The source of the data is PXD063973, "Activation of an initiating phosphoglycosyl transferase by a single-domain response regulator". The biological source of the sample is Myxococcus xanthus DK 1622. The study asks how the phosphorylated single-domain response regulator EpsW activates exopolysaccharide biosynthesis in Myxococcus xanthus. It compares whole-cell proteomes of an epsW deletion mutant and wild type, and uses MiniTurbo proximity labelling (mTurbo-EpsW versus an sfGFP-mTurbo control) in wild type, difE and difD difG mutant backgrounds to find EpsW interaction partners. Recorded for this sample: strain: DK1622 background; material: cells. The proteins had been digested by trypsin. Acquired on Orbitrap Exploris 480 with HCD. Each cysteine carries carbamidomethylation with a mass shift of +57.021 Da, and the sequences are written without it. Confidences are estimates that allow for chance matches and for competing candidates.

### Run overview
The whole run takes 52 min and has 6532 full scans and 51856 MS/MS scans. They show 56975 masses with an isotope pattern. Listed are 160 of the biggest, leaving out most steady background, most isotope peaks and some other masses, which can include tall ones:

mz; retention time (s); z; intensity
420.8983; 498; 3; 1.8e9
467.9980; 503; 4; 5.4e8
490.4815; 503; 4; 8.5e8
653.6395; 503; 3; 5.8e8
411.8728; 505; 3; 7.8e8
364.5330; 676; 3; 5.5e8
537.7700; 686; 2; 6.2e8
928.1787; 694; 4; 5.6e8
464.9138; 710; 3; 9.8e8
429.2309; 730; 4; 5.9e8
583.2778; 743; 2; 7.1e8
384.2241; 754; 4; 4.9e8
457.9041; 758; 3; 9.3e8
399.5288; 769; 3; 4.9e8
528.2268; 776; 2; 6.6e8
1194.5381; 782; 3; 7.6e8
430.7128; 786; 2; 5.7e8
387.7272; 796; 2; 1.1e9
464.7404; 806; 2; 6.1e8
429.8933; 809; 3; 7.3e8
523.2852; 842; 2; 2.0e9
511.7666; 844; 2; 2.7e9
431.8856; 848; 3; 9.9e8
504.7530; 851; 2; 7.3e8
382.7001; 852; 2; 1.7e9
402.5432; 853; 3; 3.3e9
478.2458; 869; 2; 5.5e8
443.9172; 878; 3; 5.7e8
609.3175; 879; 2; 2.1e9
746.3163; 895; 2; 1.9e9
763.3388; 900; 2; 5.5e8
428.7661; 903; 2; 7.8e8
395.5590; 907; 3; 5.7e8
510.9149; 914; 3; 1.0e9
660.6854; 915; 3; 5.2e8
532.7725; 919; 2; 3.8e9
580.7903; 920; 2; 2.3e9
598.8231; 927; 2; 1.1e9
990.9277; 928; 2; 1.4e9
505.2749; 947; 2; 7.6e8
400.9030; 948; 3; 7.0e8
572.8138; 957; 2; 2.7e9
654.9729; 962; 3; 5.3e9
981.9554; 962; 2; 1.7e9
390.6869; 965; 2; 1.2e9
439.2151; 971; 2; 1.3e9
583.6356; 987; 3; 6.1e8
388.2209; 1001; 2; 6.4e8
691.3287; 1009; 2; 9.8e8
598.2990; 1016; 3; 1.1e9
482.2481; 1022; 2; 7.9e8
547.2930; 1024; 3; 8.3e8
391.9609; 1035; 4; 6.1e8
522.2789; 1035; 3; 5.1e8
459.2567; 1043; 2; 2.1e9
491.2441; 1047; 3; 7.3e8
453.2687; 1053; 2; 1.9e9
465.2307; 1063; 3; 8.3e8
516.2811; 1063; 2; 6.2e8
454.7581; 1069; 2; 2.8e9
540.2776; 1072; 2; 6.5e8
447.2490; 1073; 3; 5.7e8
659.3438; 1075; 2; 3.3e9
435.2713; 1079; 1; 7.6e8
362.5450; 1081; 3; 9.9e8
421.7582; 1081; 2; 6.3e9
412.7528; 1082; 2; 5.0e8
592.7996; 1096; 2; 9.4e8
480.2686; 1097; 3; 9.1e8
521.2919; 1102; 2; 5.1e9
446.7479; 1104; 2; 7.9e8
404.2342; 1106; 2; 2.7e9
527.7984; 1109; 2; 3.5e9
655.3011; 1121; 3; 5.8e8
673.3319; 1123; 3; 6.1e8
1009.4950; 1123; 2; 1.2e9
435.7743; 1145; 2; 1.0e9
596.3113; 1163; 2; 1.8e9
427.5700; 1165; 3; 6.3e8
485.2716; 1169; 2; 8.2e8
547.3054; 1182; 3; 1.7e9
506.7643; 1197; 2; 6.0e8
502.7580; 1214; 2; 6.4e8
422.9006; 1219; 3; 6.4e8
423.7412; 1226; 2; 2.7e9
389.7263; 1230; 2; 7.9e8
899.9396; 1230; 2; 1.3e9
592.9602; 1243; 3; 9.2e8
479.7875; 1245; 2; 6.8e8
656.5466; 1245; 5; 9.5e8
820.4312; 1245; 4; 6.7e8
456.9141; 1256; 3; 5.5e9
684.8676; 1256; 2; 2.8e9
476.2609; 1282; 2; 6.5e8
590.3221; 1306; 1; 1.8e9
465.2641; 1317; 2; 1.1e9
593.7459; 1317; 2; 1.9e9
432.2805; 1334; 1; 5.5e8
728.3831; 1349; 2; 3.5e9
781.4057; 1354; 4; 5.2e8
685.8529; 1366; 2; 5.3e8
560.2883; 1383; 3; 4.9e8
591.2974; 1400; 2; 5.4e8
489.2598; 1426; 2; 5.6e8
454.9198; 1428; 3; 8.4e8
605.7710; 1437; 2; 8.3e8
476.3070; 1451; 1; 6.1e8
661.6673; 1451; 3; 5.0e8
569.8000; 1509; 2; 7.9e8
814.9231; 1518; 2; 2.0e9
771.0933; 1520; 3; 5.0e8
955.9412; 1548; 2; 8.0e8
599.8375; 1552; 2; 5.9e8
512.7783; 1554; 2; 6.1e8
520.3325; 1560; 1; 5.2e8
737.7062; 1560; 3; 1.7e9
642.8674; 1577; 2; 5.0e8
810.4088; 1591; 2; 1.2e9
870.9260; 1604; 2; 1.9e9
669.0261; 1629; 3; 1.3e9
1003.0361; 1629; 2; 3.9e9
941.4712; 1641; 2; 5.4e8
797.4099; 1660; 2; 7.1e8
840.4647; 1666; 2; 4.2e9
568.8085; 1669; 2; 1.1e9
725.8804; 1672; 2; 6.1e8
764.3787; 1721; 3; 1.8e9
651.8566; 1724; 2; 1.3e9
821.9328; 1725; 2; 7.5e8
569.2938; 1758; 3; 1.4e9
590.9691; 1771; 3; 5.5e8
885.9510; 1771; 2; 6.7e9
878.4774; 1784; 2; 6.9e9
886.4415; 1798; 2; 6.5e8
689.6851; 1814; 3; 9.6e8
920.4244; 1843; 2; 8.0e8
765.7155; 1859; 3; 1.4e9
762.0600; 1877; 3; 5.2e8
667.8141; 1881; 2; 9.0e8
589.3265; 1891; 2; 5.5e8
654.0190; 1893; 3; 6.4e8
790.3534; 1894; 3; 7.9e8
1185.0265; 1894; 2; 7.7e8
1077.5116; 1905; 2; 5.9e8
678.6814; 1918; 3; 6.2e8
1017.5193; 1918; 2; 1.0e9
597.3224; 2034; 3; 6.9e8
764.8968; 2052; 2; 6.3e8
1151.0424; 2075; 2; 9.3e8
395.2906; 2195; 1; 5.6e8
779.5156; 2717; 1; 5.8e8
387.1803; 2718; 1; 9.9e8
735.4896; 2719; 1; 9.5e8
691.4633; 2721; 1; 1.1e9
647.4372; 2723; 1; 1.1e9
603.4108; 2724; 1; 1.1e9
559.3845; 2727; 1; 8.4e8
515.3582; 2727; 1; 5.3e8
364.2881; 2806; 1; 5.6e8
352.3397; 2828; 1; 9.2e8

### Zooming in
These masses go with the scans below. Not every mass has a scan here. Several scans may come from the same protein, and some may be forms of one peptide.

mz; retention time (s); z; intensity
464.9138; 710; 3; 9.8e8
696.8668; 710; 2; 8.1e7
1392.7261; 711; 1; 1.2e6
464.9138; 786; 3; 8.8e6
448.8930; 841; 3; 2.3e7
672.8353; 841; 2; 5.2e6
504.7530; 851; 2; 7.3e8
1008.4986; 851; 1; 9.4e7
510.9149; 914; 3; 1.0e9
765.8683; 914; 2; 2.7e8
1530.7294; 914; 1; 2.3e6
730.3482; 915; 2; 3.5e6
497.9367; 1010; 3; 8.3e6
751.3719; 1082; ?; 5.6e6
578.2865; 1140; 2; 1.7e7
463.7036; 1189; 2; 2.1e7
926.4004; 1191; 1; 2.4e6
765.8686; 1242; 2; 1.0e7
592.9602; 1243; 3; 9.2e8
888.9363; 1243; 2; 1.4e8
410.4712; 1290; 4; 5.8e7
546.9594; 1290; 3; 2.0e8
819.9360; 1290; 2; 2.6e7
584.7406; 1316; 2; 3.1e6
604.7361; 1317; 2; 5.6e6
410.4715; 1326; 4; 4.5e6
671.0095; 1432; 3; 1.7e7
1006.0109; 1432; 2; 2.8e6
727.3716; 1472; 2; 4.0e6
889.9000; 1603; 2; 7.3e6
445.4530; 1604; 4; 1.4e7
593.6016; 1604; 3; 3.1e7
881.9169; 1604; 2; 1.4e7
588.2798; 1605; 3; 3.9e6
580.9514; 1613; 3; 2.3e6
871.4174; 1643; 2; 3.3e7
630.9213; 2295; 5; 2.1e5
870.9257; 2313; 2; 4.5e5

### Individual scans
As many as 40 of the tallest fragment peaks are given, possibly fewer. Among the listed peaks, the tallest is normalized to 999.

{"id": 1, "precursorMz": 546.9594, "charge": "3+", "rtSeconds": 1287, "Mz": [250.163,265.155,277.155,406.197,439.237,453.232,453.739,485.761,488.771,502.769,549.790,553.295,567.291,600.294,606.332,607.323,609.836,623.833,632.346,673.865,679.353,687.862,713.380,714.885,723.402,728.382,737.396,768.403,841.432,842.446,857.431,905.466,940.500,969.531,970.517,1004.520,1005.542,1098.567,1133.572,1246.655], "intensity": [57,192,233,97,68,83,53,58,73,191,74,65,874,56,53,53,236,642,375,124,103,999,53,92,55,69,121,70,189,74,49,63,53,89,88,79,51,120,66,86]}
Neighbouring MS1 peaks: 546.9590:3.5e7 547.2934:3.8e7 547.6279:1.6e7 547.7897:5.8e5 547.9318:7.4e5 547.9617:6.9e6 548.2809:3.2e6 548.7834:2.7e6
Peptide: YLEKPHHVEIQVF (high, 99%)
Interpreted peaks:
265.16  y2+
277.16  b2+
406.20  b3+
453.23  b7++
502.77  b8++
553.30  y9++
567.29  b9++
623.83  b10++
679.35  b11-NH3++
687.86  b11++
737.40  b12++
768.40  b6+
905.47  b7+
1133.57  b9+
1246.66  b10+

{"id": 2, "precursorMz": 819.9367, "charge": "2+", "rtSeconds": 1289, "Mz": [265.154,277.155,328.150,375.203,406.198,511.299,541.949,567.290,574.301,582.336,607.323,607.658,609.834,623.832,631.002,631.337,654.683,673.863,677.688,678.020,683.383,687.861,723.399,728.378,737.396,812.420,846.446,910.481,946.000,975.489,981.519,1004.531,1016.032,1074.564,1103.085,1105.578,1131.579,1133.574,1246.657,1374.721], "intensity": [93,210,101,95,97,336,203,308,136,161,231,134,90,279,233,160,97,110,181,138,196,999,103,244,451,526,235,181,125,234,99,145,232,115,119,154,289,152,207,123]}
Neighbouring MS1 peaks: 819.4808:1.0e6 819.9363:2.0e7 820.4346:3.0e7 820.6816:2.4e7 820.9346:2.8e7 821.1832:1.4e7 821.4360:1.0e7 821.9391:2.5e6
The same neutral mass as scan 1, in a different charge state and at about the same time. The peaks in common include that scan's b3+, b9+, b9++, b10+, b10++, b11++, b12++ and y2+.
Peptide: YLEKPHHVEIQVF (high, 99%)
Interpreted peaks:
265.15  y2+
277.16  b2+
375.20  y3-H2O+
406.20  b3+
567.29  b9++
623.83  b10++
687.86  b11++
737.40  b12++
1004.53  b8+
1105.58  y9+
1133.57  b9+
1246.66  b10+
1374.72  b11+

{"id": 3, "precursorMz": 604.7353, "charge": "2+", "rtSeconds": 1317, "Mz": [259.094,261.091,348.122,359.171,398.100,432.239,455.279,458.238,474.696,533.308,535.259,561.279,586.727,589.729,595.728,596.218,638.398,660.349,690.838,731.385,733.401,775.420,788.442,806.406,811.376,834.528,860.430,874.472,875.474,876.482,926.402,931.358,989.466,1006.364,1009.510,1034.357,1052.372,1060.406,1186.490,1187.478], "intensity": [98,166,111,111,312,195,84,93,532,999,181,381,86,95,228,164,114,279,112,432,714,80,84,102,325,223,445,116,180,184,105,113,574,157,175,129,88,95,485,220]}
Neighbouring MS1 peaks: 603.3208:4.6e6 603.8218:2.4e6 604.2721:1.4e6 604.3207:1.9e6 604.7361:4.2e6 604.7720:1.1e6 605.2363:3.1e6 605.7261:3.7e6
Peptide: MEDFESSWR with a sodium ion in place of a proton (+21.982 Da); the site is not settled (fairly high, 90%)
Interpreted peaks:
398.10  b3+
535.26  y4+
595.73  parent-H2O++
596.22  parent-NH3++
811.38  y6+
926.40  y7+
1006.36  a8+
1034.36  b8+
1060.41  y8-NH3+

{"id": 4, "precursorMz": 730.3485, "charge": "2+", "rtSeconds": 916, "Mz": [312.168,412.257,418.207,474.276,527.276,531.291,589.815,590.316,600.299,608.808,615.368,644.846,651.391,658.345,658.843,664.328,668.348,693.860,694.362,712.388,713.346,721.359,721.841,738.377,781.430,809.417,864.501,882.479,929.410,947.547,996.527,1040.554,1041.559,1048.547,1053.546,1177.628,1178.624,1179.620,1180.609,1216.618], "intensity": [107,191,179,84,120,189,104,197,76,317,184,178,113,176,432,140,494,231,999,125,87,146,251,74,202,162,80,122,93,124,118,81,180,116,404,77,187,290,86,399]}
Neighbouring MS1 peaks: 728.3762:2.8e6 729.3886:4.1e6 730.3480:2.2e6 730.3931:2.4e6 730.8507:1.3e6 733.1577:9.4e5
Peptide: DQYGNTIHLNER (high, 99%)
Interpreted peaks:
418.21  y3+
527.28  y9++
531.29  y4+
600.30  y10-NH3++
608.81  y10++
664.33  y11-NH3++
668.35  y5+
721.84  parent-NH3++
781.43  y6+
882.48  y7+
929.41  b8+
996.53  y8+
1053.55  y9+
1216.62  y10+

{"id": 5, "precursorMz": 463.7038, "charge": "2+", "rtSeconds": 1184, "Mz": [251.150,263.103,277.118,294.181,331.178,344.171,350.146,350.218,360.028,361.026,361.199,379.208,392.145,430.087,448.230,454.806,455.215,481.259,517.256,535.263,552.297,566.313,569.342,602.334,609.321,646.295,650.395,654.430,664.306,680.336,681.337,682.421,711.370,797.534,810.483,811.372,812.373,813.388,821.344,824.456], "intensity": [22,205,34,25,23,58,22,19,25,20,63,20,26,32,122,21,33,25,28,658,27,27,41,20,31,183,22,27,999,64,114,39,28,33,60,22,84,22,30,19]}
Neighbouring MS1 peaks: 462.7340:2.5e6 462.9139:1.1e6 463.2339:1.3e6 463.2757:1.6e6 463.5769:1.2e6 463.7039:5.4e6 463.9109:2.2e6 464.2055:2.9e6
Peptide: DFESSWR (high, 99%)
Interpreted peaks:
263.10  b2+
277.12  int(FE)
344.17  y2-NH3+
361.20  y2+
392.15  b3+
448.23  y3+
517.26  y4-H2O+
535.26  y4+
646.30  y5-H2O+
664.31  y5+
811.37  y6+

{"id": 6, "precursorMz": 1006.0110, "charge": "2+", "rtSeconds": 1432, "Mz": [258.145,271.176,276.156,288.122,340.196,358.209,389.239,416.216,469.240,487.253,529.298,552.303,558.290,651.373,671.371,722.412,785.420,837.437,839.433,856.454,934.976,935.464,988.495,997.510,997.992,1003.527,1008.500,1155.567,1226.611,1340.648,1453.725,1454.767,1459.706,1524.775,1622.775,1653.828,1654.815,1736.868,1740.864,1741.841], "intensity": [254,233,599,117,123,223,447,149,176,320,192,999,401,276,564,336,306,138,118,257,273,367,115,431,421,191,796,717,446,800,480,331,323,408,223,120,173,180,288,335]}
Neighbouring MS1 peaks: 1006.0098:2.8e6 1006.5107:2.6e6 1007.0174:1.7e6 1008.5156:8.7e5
Peptide: AAKSEALNAFGNDAVYIEK (high, 99%)
Interpreted peaks:
258.15  y2-H2O+
271.18  b3+
276.16  y2+
288.12  int(SEA)
340.20  b4-H2O+
358.21  b4+
389.24  y3+
416.22  int(AKSE)
469.24  b5-H2O+
487.25  b5+
552.30  y4+
558.29  b6+
651.37  y5+
671.37  b7+
722.41  y6+
785.42  b8+
837.44  y7+
839.43  b9-NH3+
856.45  b9+
934.98  y17++
997.51  parent-NH3++
1003.53  b10+
1008.50  y9+
1155.57  y10+
1226.61  y11+
1340.65  y12+
1453.73  y13+
1459.71  b15+
1524.78  y14+
1622.78  b16+
1653.83  y15+
1740.86  y16+

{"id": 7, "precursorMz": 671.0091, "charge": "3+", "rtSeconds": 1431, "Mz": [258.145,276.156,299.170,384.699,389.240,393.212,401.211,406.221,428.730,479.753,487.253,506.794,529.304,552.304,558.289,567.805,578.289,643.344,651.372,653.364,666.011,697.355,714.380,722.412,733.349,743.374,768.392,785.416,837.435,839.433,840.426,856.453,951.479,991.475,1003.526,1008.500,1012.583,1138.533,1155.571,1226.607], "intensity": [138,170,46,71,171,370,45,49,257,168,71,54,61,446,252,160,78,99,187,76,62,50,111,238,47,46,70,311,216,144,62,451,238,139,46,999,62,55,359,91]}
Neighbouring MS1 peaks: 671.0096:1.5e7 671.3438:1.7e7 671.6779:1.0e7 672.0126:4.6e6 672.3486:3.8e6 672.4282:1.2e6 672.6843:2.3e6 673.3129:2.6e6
Same neutral mass as scan 6, at another charge and at about the same time. The peaks in common include scan 6's y3+, y4+, y5+, y6+, y7+, y9+, y10+ and y11+.
Peptide: AAKSEALNAFGNDAVYIEK (high, 99%)
Interpreted peaks:
258.15  y2-H2O+
276.16  y2+
299.17  int(ALN)
384.70  b8-NH3++
389.24  y3+
393.21  b8++
428.73  b9++
487.25  b5+
552.30  y4+
558.29  b6+
578.29  y10++
651.37  y5+
653.36  b7-H2O+
722.41  y6+
768.39  b8-NH3+
785.42  b8+
837.44  y7+
839.43  b9-NH3+
856.45  b9+
951.48  y8+
991.48  y9-NH3+
1003.53  b10+
1008.50  y9+
1138.53  y10-NH3+
1155.57  y10+
1226.61  y11+

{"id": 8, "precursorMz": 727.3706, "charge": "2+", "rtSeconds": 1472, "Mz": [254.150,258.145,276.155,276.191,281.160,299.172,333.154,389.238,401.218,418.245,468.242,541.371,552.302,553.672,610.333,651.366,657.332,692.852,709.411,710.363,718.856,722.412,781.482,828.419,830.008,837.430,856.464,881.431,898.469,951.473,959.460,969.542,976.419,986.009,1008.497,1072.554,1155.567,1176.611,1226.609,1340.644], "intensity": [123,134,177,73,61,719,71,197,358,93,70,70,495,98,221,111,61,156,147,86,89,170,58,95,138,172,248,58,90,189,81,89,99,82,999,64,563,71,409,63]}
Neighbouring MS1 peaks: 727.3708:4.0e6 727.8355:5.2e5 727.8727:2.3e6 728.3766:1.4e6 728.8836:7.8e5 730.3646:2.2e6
Compared with scan 7, the neutral mass is about 557.28 Da lighter. Shared peaks include scan 7's y4+, y5+, y6+, y7+, y8+, y9+, y10+ and y11+. Shifted by that mass: that scan's b9+ to 299.17 (b3+ here).
Peptide: LNAFGNDAVYIEK (high, 99%)
Interpreted peaks:
258.15  y2-H2O+
276.16  y2+
281.16  b3-H2O+
299.17  b3+
333.15  int(NAF)
389.24  y3+
552.30  y4+
651.37  y5+
718.86  parent-NH3++
722.41  y6+
837.43  y7+
951.47  y8+
1008.50  y9+
1155.57  y10+
1226.61  y11+
1340.64  y12+

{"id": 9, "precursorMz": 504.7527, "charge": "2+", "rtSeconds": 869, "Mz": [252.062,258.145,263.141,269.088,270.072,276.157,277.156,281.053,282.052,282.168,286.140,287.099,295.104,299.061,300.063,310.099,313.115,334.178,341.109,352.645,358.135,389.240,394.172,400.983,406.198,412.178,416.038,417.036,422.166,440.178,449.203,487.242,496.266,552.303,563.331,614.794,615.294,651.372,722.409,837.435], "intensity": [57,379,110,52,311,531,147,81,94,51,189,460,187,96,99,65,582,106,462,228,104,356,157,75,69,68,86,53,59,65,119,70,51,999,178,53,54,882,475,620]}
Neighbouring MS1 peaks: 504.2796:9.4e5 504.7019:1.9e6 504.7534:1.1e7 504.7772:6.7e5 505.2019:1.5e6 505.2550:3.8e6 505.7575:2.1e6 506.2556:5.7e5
Relative to scan 8, this peptide measures about 445.24 Da lighter. Shared peaks include that scan's y2+, y3+, y4+, y5+, y6+ and y7+.
Peptide: GNDAVYIEK (high, 99%)
Interpreted peaks:
258.15  y2-H2O+
263.14  int(VY)
269.09  b3-H2O+
270.07  b3-NH3+
276.16  y2+
277.16  int(YI)
286.14  int(DAV)
287.10  b3+
334.18  int(AVY)
341.11  b4-NH3+
358.14  b4+
389.24  y3+
406.20  int(YIE)
440.18  b5-NH3+
449.20  int(DAVY)
552.30  y4+
651.37  y5+
722.41  y6+
837.44  y7+

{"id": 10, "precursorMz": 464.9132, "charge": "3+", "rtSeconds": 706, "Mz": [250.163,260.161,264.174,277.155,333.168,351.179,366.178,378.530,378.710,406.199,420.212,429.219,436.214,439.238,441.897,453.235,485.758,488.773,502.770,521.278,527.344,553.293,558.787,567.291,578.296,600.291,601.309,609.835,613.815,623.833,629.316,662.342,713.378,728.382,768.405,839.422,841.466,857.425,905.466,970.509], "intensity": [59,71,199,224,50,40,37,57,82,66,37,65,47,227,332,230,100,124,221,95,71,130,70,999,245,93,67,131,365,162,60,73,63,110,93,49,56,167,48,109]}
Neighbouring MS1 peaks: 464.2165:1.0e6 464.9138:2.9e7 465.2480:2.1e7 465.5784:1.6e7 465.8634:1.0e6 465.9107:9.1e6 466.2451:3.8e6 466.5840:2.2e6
Against scan 1, this peptide measures about 246.14 Da lighter. The peaks in common include scan 1's b2+, b3+, b6+, b7+, b7++, b8++, b9++ and b10++.
Peptide: YLEKPHHVEIQ (high, 99%)
Interpreted peaks:
260.16  y2+
277.16  b2+
366.18  int(HVE)
406.20  b3+
453.24  b7++
485.76  y8-NH3++
502.77  b8++
567.29  b9++
600.29  int(PHHVE)
623.83  b10++
713.38  int(PHHVEI)
768.41  b6+
905.47  b7+
970.51  y8-NH3+

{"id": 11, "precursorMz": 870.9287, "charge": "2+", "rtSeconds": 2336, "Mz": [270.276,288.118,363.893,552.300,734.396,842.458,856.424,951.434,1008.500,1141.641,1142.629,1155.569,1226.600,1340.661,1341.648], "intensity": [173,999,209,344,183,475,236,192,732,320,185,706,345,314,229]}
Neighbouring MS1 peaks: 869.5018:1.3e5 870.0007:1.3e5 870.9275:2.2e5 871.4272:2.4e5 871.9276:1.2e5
Compared with scan 7, the neutral mass is about 270.16 Da lighter. Recurring here: that scan's y4+, y9+, y10+ and y11+. Moved by the same mass: scan 7's b6+ to 288.12 (b3+ here).
Peptide: SEALNAFGNDAVYIEK (fairly high, 90%)
Interpreted peaks:
288.12  b3+
552.30  y4+
1008.50  y9+
1155.57  y10+
1226.60  y11+
1340.66  y12+

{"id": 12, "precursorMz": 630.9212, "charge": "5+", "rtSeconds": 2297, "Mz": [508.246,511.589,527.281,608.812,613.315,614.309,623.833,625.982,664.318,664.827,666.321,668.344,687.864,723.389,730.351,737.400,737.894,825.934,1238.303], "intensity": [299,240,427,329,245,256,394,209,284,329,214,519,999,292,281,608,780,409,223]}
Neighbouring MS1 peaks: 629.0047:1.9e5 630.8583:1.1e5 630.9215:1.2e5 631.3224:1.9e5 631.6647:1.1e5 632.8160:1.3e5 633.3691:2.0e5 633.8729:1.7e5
Relative to scan 2, the neutral mass is about 1511.71 Da heavier. The peaks in common include scan 2's b10++, b11++ and b12++.
Peptide: YLEKPHHVEIQVFADQYGNTIHLNER (fairly high, 90%)
Interpreted peaks:
527.28  y9++
608.81  y10++
614.31  b5-NH3+
623.83  b10++
664.32  y11-NH3++
668.34  y5+
687.86  b11++
730.35  y12++
737.40  b12++

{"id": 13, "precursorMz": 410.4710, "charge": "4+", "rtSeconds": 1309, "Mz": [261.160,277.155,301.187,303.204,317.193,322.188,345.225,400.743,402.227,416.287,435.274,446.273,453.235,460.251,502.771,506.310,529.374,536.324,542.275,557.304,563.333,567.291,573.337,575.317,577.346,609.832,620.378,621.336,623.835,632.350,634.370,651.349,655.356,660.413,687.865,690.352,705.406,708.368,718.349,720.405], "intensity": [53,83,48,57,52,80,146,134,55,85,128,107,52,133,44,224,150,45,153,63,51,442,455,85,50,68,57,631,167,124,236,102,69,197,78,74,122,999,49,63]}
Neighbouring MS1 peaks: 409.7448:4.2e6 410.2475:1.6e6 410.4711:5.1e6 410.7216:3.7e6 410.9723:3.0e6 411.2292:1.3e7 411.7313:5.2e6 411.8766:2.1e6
The same neutral mass as scan 1, in a different charge state and at about the same time. The peaks in common include that scan's b2+, b7++, b8++, b9++, b10++ and b11++.
Peptide: YLEKPHHVEIQVF (medium, 80%)
Interpreted peaks:
277.16  b2+
453.24  b7++
502.77  b8++
567.29  b9++
623.84  b10++
687.87  b11++

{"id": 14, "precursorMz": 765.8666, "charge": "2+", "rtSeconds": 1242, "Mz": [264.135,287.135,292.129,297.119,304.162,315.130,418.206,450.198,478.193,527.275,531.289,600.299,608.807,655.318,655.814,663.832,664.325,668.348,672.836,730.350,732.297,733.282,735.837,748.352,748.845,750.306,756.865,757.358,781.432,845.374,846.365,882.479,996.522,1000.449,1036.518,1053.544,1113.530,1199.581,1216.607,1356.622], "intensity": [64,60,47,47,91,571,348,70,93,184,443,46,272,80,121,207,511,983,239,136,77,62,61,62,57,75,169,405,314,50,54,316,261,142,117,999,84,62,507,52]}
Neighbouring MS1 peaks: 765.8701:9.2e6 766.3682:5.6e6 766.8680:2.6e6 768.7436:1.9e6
Against scan 4, the neutral mass is about 71.04 Da heavier. Shared peaks include scan 4's y5+, y6+, y7+, y8+, y9+, y9++, y10+ and y10++. Shifted by that mass: that scan's b8+ to 1000.45 (b9+ here).
Peptide: ADQYGNTIHLNER (high, 99%)
Interpreted peaks:
264.14  int(QY-CO)
287.14  a3+
292.13  int(QY)
297.12  b3-H2O+
304.16  y2+
315.13  b3+
418.21  y3+
450.20  a4+
478.19  b4+
527.28  y9++
531.29  y4+
600.30  y10-NH3++
608.81  y10++
663.83  y11-H2O++
664.33  y11-NH3++
668.35  y5+
672.84  y11++
730.35  y12++
732.30  b7-H2O+
733.28  b7-NH3+
750.31  b7+
756.87  parent-H2O++
757.36  parent-NH3++
781.43  y6+
845.37  b8-H2O+
846.37  b8-NH3+
882.48  y7+
996.52  y8+
1000.45  b9+
1036.52  y9-NH3+
1053.54  y9+
1113.53  b10+
1199.58  y10-NH3+
1216.61  y10+
1356.62  b12+

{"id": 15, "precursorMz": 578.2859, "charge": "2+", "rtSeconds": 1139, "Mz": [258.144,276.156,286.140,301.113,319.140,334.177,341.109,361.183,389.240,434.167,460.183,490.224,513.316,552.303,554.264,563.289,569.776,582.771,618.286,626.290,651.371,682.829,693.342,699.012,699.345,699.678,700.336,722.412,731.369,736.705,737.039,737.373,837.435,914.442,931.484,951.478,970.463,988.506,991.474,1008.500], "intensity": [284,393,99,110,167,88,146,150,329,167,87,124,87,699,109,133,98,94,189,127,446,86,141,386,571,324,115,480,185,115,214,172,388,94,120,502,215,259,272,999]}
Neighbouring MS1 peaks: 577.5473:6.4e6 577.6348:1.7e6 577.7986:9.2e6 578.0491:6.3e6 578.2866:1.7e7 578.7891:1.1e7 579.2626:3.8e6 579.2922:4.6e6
Compared with scan 9, the neutral mass is about 147.07 Da heavier. The peaks in common include that scan's y2+, y3+, y4+, y5+, y6+ and y7+. Shifted by that mass: scan 9's b3+ to 434.17 (b4+ here).
Peptide: FGNDAVYIEK (high, 99%)
Interpreted peaks:
258.14  y2-H2O+
276.16  y2+
286.14  int(DAV)
301.11  int(NDA)
319.14  b3+
334.18  int(AVY)
389.24  y3+
434.17  b4+
552.30  y4+
569.78  parent-NH3++
651.37  y5+
722.41  y6+
837.44  y7+
951.48  y8+
991.47  y9-NH3+
1008.50  y9+

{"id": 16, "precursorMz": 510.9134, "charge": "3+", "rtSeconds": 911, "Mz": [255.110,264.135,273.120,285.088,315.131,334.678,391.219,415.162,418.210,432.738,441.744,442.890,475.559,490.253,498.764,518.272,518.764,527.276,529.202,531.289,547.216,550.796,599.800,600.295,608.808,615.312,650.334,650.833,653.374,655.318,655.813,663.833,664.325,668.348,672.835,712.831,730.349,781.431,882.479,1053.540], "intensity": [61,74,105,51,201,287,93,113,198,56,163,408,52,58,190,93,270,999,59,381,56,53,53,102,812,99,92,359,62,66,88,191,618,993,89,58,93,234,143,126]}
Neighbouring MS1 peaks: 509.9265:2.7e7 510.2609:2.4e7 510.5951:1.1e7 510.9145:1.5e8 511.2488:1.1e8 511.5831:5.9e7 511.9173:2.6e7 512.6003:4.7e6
The same neutral mass as scan 14, at another charge, but 6 min earlier. The peaks in common include scan 14's y5+, y6+, y7+, y9+, y9++, y10++, y11++ and y12++.
Peptide: ADQYGNTIHLNER (high, 99%)
Interpreted peaks:
255.11  int(GNT-H2O)
273.12  int(GNT)
315.13  b3+
334.68  y5++
391.22  y6++
432.74  y7-H2O++
441.74  y7++
490.25  y8-NH3++
498.76  y8++
518.27  y9-H2O++
518.76  y9-NH3++
527.28  y9++
531.29  y4+
599.80  y10-H2O++
600.30  y10-NH3++
608.81  y10++
650.33  y5-H2O+
663.83  y11-H2O++
664.33  y11-NH3++
668.35  y5+
672.84  y11++
730.35  y12++
781.43  y6+
882.48  y7+
1053.54  y9+

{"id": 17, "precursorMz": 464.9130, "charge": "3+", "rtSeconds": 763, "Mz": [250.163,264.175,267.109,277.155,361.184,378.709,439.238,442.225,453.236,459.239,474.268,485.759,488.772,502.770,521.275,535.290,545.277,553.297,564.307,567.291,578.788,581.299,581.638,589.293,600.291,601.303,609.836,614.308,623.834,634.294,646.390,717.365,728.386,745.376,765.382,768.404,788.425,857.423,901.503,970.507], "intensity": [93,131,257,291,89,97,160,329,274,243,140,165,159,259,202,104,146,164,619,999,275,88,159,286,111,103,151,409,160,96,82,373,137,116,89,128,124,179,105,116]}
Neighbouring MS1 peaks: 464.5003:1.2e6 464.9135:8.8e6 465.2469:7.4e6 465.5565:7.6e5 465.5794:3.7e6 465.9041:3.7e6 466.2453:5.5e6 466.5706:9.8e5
The same precursor as scan 10. The peaks in common include scan 10's b2+, b6+, b7++, b8++, b9++ and b10++.
Peptide: YLEKPHHVEIQ (high, 98%)
Interpreted peaks:
277.16  b2+
453.24  b7++
459.24  parent-NH3+++
485.76  y8-NH3++
502.77  b8++
567.29  b9++
600.29  int(PHHVE)
623.83  b10++
768.40  b6+
970.51  y8-NH3+

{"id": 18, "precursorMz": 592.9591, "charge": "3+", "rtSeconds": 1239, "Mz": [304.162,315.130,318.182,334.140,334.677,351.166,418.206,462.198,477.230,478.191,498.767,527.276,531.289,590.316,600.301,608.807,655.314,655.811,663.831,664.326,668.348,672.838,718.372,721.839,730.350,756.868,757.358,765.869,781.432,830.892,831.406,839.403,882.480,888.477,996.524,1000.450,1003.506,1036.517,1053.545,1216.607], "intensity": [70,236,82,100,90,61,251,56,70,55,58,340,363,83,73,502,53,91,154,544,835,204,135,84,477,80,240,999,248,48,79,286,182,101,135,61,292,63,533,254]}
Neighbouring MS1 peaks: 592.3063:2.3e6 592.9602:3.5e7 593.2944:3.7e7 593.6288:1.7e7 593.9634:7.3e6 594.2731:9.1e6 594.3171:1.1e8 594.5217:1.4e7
Against scan 14, this peptide measures about 246.14 Da heavier. The two peak together, so the shorter may have broken off the longer in the ion source. Shared peaks include that scan's y7+, y8+, y9+, y9++, y10+, y10++, y11++ and y12++.
Peptide: VFADQYGNTIHLNER (high, 99%)
Interpreted peaks:
304.16  y2+
315.13  int(ADQ)
318.18  b3+
334.14  int(FAD)
334.68  y5++
418.21  y3+
462.20  int(FADQ)
478.19  int(ADQY)
498.77  y8++
527.28  y9++
531.29  y4+
608.81  y10++
663.83  y11-H2O++
664.33  y11-NH3++
668.35  y5+
672.84  y11++
721.84  y12-NH3++
730.35  y12++
756.87  y13-H2O++
757.36  y13-NH3++
765.87  y13++
781.43  y6+
830.89  y14-NH3++
839.40  y14++
882.48  y7+
996.52  y8+
1036.52  y9-NH3+
1053.55  y9+
1216.61  y10+

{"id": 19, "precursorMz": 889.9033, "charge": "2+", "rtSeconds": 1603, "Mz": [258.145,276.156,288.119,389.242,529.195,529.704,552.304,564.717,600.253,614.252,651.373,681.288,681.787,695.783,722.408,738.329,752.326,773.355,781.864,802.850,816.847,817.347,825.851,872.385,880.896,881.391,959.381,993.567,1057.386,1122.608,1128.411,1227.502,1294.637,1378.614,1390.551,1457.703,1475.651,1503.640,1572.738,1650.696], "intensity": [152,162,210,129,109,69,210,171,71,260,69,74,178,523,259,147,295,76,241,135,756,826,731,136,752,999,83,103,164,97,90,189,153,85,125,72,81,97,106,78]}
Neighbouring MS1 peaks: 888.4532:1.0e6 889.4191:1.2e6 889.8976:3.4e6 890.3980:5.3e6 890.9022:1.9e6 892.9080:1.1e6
Against scan 11, the neutral mass is about 37.95 Da heavier. Recurring here: scan 11's b3+ and y4+. Shifted by that mass: that scan's y12+ to 1378.61.
Peptide: SEALNAFGNDAVYIEK with a potassium ion in place of a proton (+37.956 Da) (unlocalised) (fairly high, 90%)
Interpreted peaks:
258.15  y2-H2O+
276.16  y2+
288.12  b3+
389.24  y3+
552.30  y4+
651.37  y5+
681.29  y12-NH3++
722.41  y6+
773.36  b8-NH3+
781.86  y14++
880.90  parent-H2O++
881.39  parent-NH3++
1057.39  b10+
1227.50  b12+
1378.61  y12+
1390.55  b13+
1475.65  a14+
1503.64  b14+

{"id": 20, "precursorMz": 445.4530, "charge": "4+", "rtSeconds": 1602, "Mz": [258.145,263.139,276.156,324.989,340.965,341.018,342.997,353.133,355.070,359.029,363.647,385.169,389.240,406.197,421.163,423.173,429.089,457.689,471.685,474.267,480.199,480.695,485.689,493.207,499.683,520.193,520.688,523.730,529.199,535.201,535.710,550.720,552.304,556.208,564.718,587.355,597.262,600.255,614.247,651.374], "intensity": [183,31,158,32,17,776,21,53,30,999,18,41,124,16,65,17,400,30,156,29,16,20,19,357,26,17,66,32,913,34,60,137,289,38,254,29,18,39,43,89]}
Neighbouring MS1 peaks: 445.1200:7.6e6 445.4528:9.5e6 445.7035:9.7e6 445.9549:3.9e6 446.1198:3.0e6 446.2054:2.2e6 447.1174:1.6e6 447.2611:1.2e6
Peptide: SEALNAFGNDAVYIEK with a calcium ion in place of two protons (+37.947 Da) (unlocalised) (low, 40%)
Interpreted peaks:
258.15  y2-H2O+
276.16  y2+
389.24  y3+
523.73  y9++
552.30  y4+
597.26  y10++
651.37  y5+

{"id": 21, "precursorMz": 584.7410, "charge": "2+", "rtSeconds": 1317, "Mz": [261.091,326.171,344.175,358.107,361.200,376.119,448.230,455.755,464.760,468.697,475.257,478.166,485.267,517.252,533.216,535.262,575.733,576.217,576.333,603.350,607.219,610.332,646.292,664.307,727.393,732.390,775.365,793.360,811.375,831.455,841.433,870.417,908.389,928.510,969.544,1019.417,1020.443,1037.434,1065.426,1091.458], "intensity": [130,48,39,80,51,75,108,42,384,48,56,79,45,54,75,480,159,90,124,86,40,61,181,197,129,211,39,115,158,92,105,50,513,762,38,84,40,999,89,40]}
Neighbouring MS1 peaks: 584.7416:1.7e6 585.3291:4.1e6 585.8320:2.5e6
Relative to scan 3, this peptide measures about 39.99 Da lighter. Recurring here: that scan's y4+ and y6+. Shifted by that mass: scan 3's b3+ to 358.11.
Peptide: MED[Dehydrated]FESSWR (fairly high, 90%)
Interpreted peaks:
261.09  b2+
344.18  y2-NH3+
358.11  b3+
361.20  y2+
448.23  y3+
517.25  y4-H2O+
535.26  y4+
575.73  parent-H2O++
646.29  y5-H2O+
664.31  y5+
793.36  y6-H2O+
811.38  y6+
908.39  y7+
1019.42  y8-H2O+
1037.43  y8+

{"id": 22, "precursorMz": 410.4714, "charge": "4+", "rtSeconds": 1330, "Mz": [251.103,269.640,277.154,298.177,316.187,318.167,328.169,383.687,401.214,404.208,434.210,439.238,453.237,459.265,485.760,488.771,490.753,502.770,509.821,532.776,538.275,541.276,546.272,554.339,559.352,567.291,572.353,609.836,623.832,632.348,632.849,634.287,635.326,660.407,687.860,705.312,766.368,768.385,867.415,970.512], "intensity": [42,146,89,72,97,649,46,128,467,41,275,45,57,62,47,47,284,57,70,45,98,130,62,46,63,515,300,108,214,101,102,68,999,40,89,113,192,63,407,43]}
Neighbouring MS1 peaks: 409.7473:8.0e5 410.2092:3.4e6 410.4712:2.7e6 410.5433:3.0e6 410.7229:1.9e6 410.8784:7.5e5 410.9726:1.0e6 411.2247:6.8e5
The same neutral mass as scan 1, in a different charge state. Recurring here: that scan's b2+, b7++, b8++, b9++, b10++ and b11++.
Peptide: YLEKPHHVEIQVF (high, 99%)
Interpreted peaks:
277.15  b2+
453.24  b7++
502.77  b8++
567.29  b9++
623.83  b10++
687.86  b11++

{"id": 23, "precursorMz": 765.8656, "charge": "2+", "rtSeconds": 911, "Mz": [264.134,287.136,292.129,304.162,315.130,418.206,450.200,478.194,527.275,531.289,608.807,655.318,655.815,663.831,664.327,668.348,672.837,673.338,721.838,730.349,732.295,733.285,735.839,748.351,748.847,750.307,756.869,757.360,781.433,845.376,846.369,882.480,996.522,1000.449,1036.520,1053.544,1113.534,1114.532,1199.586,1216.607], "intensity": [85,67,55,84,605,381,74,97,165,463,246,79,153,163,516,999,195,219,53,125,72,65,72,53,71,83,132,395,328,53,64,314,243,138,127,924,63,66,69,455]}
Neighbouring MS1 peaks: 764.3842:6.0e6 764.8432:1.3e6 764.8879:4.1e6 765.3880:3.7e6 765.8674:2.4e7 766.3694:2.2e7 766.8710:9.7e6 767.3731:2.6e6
The same neutral mass as scan 16, in a different charge state and at about the same time. The peaks in common include that scan's y5+, y6+, y7+, y9+, y9++, y10++, y11++ and y12++.
Peptide: ADQYGNTIHLNER (high, 99%)
Interpreted peaks:
264.13  int(QY-CO)
287.14  a3+
292.13  int(QY)
304.16  y2+
315.13  b3+
418.21  y3+
450.20  a4+
478.19  b4+
527.28  y9++
531.29  y4+
608.81  y10++
663.83  y11-H2O++
664.33  y11-NH3++
668.35  y5+
672.84  y11++
673.34  y11++ isotope
721.84  y12-NH3++
730.35  y12++
732.30  b7-H2O+
733.29  b7-NH3+
750.31  b7+
756.87  parent-H2O++
757.36  parent-NH3++
781.43  y6+
845.38  b8-H2O+
846.37  b8-NH3+
882.48  y7+
996.52  y8+
1000.45  b9+
1036.52  y9-NH3+
1053.54  y9+
1113.53  b10+
1114.53  b10+ isotope
1199.59  y10-NH3+
1216.61  y10+

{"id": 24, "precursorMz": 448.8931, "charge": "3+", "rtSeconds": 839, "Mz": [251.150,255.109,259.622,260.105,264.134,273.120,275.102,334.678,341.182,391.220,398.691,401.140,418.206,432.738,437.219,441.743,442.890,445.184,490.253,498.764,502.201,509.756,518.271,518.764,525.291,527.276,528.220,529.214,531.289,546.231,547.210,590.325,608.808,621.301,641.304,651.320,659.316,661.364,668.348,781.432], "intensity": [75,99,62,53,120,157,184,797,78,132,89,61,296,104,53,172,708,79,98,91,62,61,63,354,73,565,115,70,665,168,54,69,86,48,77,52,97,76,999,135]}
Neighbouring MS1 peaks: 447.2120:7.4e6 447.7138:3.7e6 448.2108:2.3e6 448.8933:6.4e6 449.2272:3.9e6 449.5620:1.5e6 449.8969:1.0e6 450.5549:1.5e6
Against scan 4, this peptide measures about 115.02 Da lighter. Recurring here: scan 4's y3+, y4+, y5+, y6+, y9++ and y10++.
Peptide: QYGNTIHLNER (high, 99%)
Interpreted peaks:
251.15  int(IH)
255.11  int(GNT-H2O)
264.13  a2+
273.12  int(GNT)
275.10  b2-NH3+
334.68  y5++
391.22  y6++
398.69  b7-H2O++
418.21  y3+
432.74  y7-H2O++
441.74  y7++
442.89  parent-H2O+++
445.18  b4-H2O+
490.25  y8-NH3++
498.76  y8++
518.27  y9-H2O++
518.76  y9-NH3++
527.28  y9++
531.29  y4+
546.23  b5-H2O+
547.21  b5-NH3+
608.81  y10++
651.32  y5-NH3+
659.32  b6-H2O+
668.35  y5+
781.43  y6+

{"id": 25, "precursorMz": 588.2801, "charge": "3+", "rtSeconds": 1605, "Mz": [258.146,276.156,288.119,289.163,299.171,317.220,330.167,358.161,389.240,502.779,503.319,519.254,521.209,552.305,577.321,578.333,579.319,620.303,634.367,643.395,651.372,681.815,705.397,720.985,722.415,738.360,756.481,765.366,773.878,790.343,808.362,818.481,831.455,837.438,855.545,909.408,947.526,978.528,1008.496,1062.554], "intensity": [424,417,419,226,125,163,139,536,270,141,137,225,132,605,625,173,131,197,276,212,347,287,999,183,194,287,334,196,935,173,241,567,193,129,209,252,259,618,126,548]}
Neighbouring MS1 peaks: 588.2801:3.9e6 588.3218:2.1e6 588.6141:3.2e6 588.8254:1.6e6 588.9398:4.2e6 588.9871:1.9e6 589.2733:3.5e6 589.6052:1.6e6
Peptide: no reliable match

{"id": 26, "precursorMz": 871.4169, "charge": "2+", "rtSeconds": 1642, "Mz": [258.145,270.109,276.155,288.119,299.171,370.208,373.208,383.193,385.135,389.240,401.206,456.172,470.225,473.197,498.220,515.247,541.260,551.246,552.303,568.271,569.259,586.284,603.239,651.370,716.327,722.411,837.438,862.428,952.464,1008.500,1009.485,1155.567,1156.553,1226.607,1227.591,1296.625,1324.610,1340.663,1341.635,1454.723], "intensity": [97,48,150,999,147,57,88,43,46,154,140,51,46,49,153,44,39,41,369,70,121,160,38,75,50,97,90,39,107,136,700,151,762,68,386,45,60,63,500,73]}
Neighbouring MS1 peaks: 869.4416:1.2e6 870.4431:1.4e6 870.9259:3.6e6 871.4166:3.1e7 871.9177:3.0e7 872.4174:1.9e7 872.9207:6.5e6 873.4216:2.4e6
Relative to scan 11, this peptide measures about 0.98 Da heavier. Shared peaks include that scan's b3+ and y4+. Shifted by that mass: scan 11's y9+ to 1009.49, y10+ to 1156.55, y11+ to 1227.59, y12+ to 1341.64.
Peptide: SEALNAFGN[Deamidated]DAVYIEK (high, 99%)
Interpreted peaks:
258.15  y2-H2O+
270.11  b3-H2O+
276.16  y2+
288.12  b3+
299.17  int(ALN)
370.21  int(ALNA)
373.21  a4+
383.19  b4-H2O+
389.24  y3+
401.21  b4+
498.22  b5-NH3+
515.25  b5+
552.30  y4+
568.27  b6-H2O+
569.26  b6-NH3+
586.28  b6+
651.37  y5+
716.33  b7-NH3+
722.41  y6+
837.44  y7+
952.46  y8+
1009.49  y9+
1156.55  y10+
1227.59  y11+
1324.61  y12-NH3+
1341.64  y12+
1454.72  y13+

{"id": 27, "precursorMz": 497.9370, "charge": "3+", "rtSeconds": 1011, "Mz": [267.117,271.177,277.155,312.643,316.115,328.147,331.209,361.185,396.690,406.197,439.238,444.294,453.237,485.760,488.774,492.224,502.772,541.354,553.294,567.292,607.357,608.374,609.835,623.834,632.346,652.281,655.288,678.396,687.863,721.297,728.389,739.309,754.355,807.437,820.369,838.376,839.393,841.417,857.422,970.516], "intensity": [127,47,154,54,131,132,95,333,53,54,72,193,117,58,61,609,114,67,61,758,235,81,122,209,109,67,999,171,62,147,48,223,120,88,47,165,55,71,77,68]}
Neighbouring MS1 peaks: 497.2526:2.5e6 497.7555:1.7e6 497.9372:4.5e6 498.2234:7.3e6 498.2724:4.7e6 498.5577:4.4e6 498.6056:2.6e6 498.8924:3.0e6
Against scan 10, the neutral mass is about 99.07 Da heavier. The peaks in common include that scan's b2+, b3+, b7++, b8++, b9++ and b10++.
Peptide: YLEKPHHVEIQV (high, 99%)
Interpreted peaks:
277.16  b2+
406.20  b3+
453.24  b7++
502.77  b8++
567.29  b9++
623.83  b10++
687.86  b11++

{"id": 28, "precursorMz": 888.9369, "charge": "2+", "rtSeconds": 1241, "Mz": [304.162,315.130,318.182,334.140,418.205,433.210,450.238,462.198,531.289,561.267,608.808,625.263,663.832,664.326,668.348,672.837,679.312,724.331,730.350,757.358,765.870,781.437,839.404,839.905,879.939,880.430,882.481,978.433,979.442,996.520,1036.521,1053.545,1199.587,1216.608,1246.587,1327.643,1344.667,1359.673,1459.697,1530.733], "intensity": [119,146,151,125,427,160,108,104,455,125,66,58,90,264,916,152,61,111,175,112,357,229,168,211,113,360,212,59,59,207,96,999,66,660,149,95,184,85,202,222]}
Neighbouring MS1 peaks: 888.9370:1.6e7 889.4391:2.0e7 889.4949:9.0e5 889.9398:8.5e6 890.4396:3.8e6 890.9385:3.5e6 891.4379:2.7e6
Same neutral mass as scan 18, at another charge and at about the same time. The peaks in common include that scan's y8+, y9+, y10+, y10++, y11++, y12++, y13++ and y14++.
Peptide: VFADQYGNTIHLNER (high, 99%)
Interpreted peaks:
304.16  y2+
315.13  int(ADQ)
318.18  b3+
334.14  int(FAD)
418.21  y3+
433.21  b4+
462.20  int(FADQ)
531.29  y4+
561.27  b5+
608.81  y10++
663.83  y11-H2O++
664.33  y11-NH3++
668.35  y5+
672.84  y11++
724.33  b6+
730.35  y12++
757.36  y13-NH3++
765.87  y13++
781.44  y6+
839.40  y14++
839.91  y14++ isotope
879.94  parent-H2O++
880.43  parent-NH3++
882.48  y7+
978.43  b9-H2O+
979.44  b9-H2O+ isotope
996.52  y8+
1036.52  y9-NH3+
1053.55  y9+
1199.59  y10-NH3+
1216.61  y10+
1246.59  b11+
1327.64  y11-NH3+
1344.67  y11+
1359.67  b12+
1459.70  y12+
1530.73  y13+

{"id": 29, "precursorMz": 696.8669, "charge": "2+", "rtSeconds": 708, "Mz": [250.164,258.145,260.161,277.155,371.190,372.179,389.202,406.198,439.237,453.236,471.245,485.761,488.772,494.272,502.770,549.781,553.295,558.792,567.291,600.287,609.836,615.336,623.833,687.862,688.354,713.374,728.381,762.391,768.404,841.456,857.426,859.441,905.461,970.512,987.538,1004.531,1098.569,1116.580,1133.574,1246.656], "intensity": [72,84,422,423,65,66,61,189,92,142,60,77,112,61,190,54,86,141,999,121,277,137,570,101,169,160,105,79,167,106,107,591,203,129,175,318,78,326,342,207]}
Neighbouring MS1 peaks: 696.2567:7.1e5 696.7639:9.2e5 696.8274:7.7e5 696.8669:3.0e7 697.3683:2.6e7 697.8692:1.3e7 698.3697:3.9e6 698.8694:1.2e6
The same neutral mass as scan 10, in a different charge state and at about the same time. Shared peaks include scan 10's b3+, b6+, b7+, b7++, b8++, b9++, b10++ and y2+.
Peptide: YLEKPHHVEIQ (high, 99%)
Interpreted peaks:
258.15  int(EK)
260.16  y2+
277.16  b2+
371.19  y3-H2O+
372.18  y3-NH3+
389.20  y3+
406.20  b3+
453.24  b7++
471.25  y4-NH3+
485.76  y8-NH3++
494.27  y8++
502.77  b8++
558.79  y9++
567.29  b9++
600.29  int(PHHVE)
615.34  y10++
623.83  b10++
687.86  parent-H2O++
688.35  parent-NH3++
713.37  int(PHHVEI)
762.39  y6+
768.40  b6+
859.44  y7+
905.46  b7+
970.51  y8-NH3+
987.54  y8+
1004.53  b8+
1098.57  y9-H2O+
1116.58  y9+
1133.57  b9+
1246.66  b10+

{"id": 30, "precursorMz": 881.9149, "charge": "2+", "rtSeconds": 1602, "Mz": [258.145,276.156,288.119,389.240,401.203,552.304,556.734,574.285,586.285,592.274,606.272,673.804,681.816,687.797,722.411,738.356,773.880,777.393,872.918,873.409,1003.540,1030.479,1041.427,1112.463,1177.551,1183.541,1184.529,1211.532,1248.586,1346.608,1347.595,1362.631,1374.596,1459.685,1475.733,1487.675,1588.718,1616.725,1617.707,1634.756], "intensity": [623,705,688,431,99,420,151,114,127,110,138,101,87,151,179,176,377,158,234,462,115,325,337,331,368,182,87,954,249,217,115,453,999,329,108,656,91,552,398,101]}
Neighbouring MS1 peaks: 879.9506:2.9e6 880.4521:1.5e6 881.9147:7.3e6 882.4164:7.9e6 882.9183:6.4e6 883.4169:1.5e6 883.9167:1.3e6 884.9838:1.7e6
Against scan 11, the neutral mass is about 21.97 Da heavier. Recurring here: scan 11's b3+ and y4+. Moved by the same mass: that scan's y9+ to 1030.48, y10+ to 1177.55, y11+ to 1248.59, y12+ to 1362.63.
Peptide: SEALNAFGNDAVYIEK and a sodium ion in place of a proton (+21.982 Da), position not fixed by the fragments (fairly high, 90%)
Interpreted peaks:
258.15  y2-H2O+
276.16  y2+
288.12  b3+
389.24  y3+
401.20  b4+
552.30  y4+
586.29  b6+
681.82  y12++
722.41  y6+
738.36  y13++
773.88  y14++
872.92  parent-H2O++
873.41  parent-NH3++
1030.48  y9+
1041.43  b10+
1112.46  b11+
1177.55  y10+
1183.54  a12+
1211.53  b12+
1248.59  y11+
1346.61  a13+
1362.63  y12+
1374.60  b13+
1459.69  a14+
1487.68  b14+
1588.72  a15+
1616.73  b15+

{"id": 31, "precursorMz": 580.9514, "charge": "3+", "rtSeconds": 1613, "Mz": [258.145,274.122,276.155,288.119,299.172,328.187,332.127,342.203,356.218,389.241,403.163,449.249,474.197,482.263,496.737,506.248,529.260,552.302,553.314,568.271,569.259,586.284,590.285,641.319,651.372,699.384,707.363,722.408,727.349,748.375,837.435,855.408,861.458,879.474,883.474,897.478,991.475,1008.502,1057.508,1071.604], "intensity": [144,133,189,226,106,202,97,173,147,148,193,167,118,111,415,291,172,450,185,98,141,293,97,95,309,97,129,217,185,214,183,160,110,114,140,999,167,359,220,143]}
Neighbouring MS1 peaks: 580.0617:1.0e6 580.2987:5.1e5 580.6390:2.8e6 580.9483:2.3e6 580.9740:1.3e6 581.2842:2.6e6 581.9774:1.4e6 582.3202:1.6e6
Same neutral mass as scan 11, in a different charge state, but 12 min earlier. Recurring here: scan 11's b3+, y4+ and y9+.
Peptide: SEALNAFGNDAVYIEK (high, 99%)
Interpreted peaks:
258.15  y2-H2O+
276.16  y2+
288.12  b3+
299.17  int(ALN)
389.24  y3+
552.30  y4+
568.27  b6-H2O+
569.26  b6-NH3+
586.28  b6+
651.37  y5+
722.41  y6+
837.44  y7+
991.48  y9-NH3+
1008.50  y9+

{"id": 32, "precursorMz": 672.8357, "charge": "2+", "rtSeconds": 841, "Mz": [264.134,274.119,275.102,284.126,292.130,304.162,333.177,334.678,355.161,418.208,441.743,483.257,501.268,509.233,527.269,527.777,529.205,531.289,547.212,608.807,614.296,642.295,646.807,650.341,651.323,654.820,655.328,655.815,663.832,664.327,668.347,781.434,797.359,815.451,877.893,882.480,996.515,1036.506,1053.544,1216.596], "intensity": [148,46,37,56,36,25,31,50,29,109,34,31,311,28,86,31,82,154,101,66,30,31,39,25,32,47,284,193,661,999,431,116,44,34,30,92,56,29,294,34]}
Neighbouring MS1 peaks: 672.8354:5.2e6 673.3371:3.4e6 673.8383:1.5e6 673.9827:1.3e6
Same neutral mass as scan 24, at another charge and at about the same time. Recurring here: scan 24's y3+, y4+, y5+, y5++, y6+, y7++ and y10++.
Peptide: QYGNTIHLNER (high, 99%)
Interpreted peaks:
264.13  a2+
274.12  b2-H2O+
275.10  b2-NH3+
292.13  b2+
304.16  y2+
334.68  y5++
418.21  y3+
441.74  y7++
531.29  y4+
547.21  b5-NH3+
608.81  y10++
650.34  y5-H2O+
651.32  y5-NH3+
663.83  parent-H2O++
664.33  parent-NH3++
668.35  y5+
781.43  y6+
797.36  b7-NH3+
882.48  y7+
996.52  y8+
1053.54  y9+

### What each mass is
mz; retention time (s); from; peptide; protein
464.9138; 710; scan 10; YLEKPHHVEIQ; pccA
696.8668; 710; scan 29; YLEKPHHVEIQ; pccA
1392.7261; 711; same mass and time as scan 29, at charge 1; YLEKPHHVEIQ; pccA
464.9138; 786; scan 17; YLEKPHHVEIQ; pccA
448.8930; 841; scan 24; QYGNTIHLNER; pccA
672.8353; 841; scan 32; QYGNTIHLNER; pccA
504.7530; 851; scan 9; GNDAVYIEK; pccA
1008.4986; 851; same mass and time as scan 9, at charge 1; GNDAVYIEK; pccA
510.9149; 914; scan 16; ADQYGNTIHLNER; pccA
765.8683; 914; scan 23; ADQYGNTIHLNER; pccA
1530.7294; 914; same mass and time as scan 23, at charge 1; ADQYGNTIHLNER; pccA
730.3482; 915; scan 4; DQYGNTIHLNER; pccA
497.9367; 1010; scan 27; YLEKPHHVEIQV; pccA
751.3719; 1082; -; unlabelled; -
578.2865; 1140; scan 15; FGNDAVYIEK; pccA
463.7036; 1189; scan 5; DFESSWR; pccA
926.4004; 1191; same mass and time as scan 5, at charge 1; DFESSWR; pccA
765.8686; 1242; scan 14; ADQYGNTIHLNER; pccA
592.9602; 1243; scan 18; VFADQYGNTIHLNER; pccA
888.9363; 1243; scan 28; VFADQYGNTIHLNER; pccA
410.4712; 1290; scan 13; YLEKPHHVEIQVF (uncertain); pccA, if the peptide is right
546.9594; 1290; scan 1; YLEKPHHVEIQVF; pccA
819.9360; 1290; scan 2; YLEKPHHVEIQVF; pccA
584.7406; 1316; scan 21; MED[Dehydrated]FESSWR; pccA
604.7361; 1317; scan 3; MEDFESSWR and a sodium ion in place of a proton (+21.982 Da), position not fixed by the fragments; pccA
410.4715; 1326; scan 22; YLEKPHHVEIQVF; pccA
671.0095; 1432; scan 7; AAKSEALNAFGNDAVYIEK; pccA
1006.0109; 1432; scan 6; AAKSEALNAFGNDAVYIEK; pccA
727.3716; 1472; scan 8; LNAFGNDAVYIEK; pccA
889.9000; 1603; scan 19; SEALNAFGNDAVYIEK, carrying a potassium ion in place of a proton (+37.956 Da) at an undetermined site; pccA
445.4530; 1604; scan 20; SEALNAFGNDAVYIEK, carrying a calcium ion in place of two protons (+37.947 Da) at an undetermined site (only a guess); pccA, if the peptide is right
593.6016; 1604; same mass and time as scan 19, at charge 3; SEALNAFGNDAVYIEK plus a potassium ion in place of a proton (+37.956 Da), site not determined; pccA
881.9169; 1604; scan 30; SEALNAFGNDAVYIEK plus a sodium ion in place of a proton (+21.982 Da), site not determined; pccA
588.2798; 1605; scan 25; unlabelled; -
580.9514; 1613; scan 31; SEALNAFGNDAVYIEK; pccA
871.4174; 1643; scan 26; SEALNAFGN[Deamidated]DAVYIEK; pccA
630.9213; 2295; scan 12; YLEKPHHVEIQVFADQYGNTIHLNER; pccA
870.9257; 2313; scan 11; SEALNAFGNDAVYIEK; pccA

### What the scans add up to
- Scans 1, 2, 3, 4, 5, 6, 7, 8, 9, 10, 11, 12, 14, 15, 16, 17, 18, 19, 21, 22, 23, 24, 26, 27, 28, 29, 30, 31 and 32: 15 peptides of Propionyl-CoA carboxylase, alpha subunit (pccA, Q1DDA2). These scans cover residues 176-229 of its 505 residues. Scans 13 and 20 may belong here too.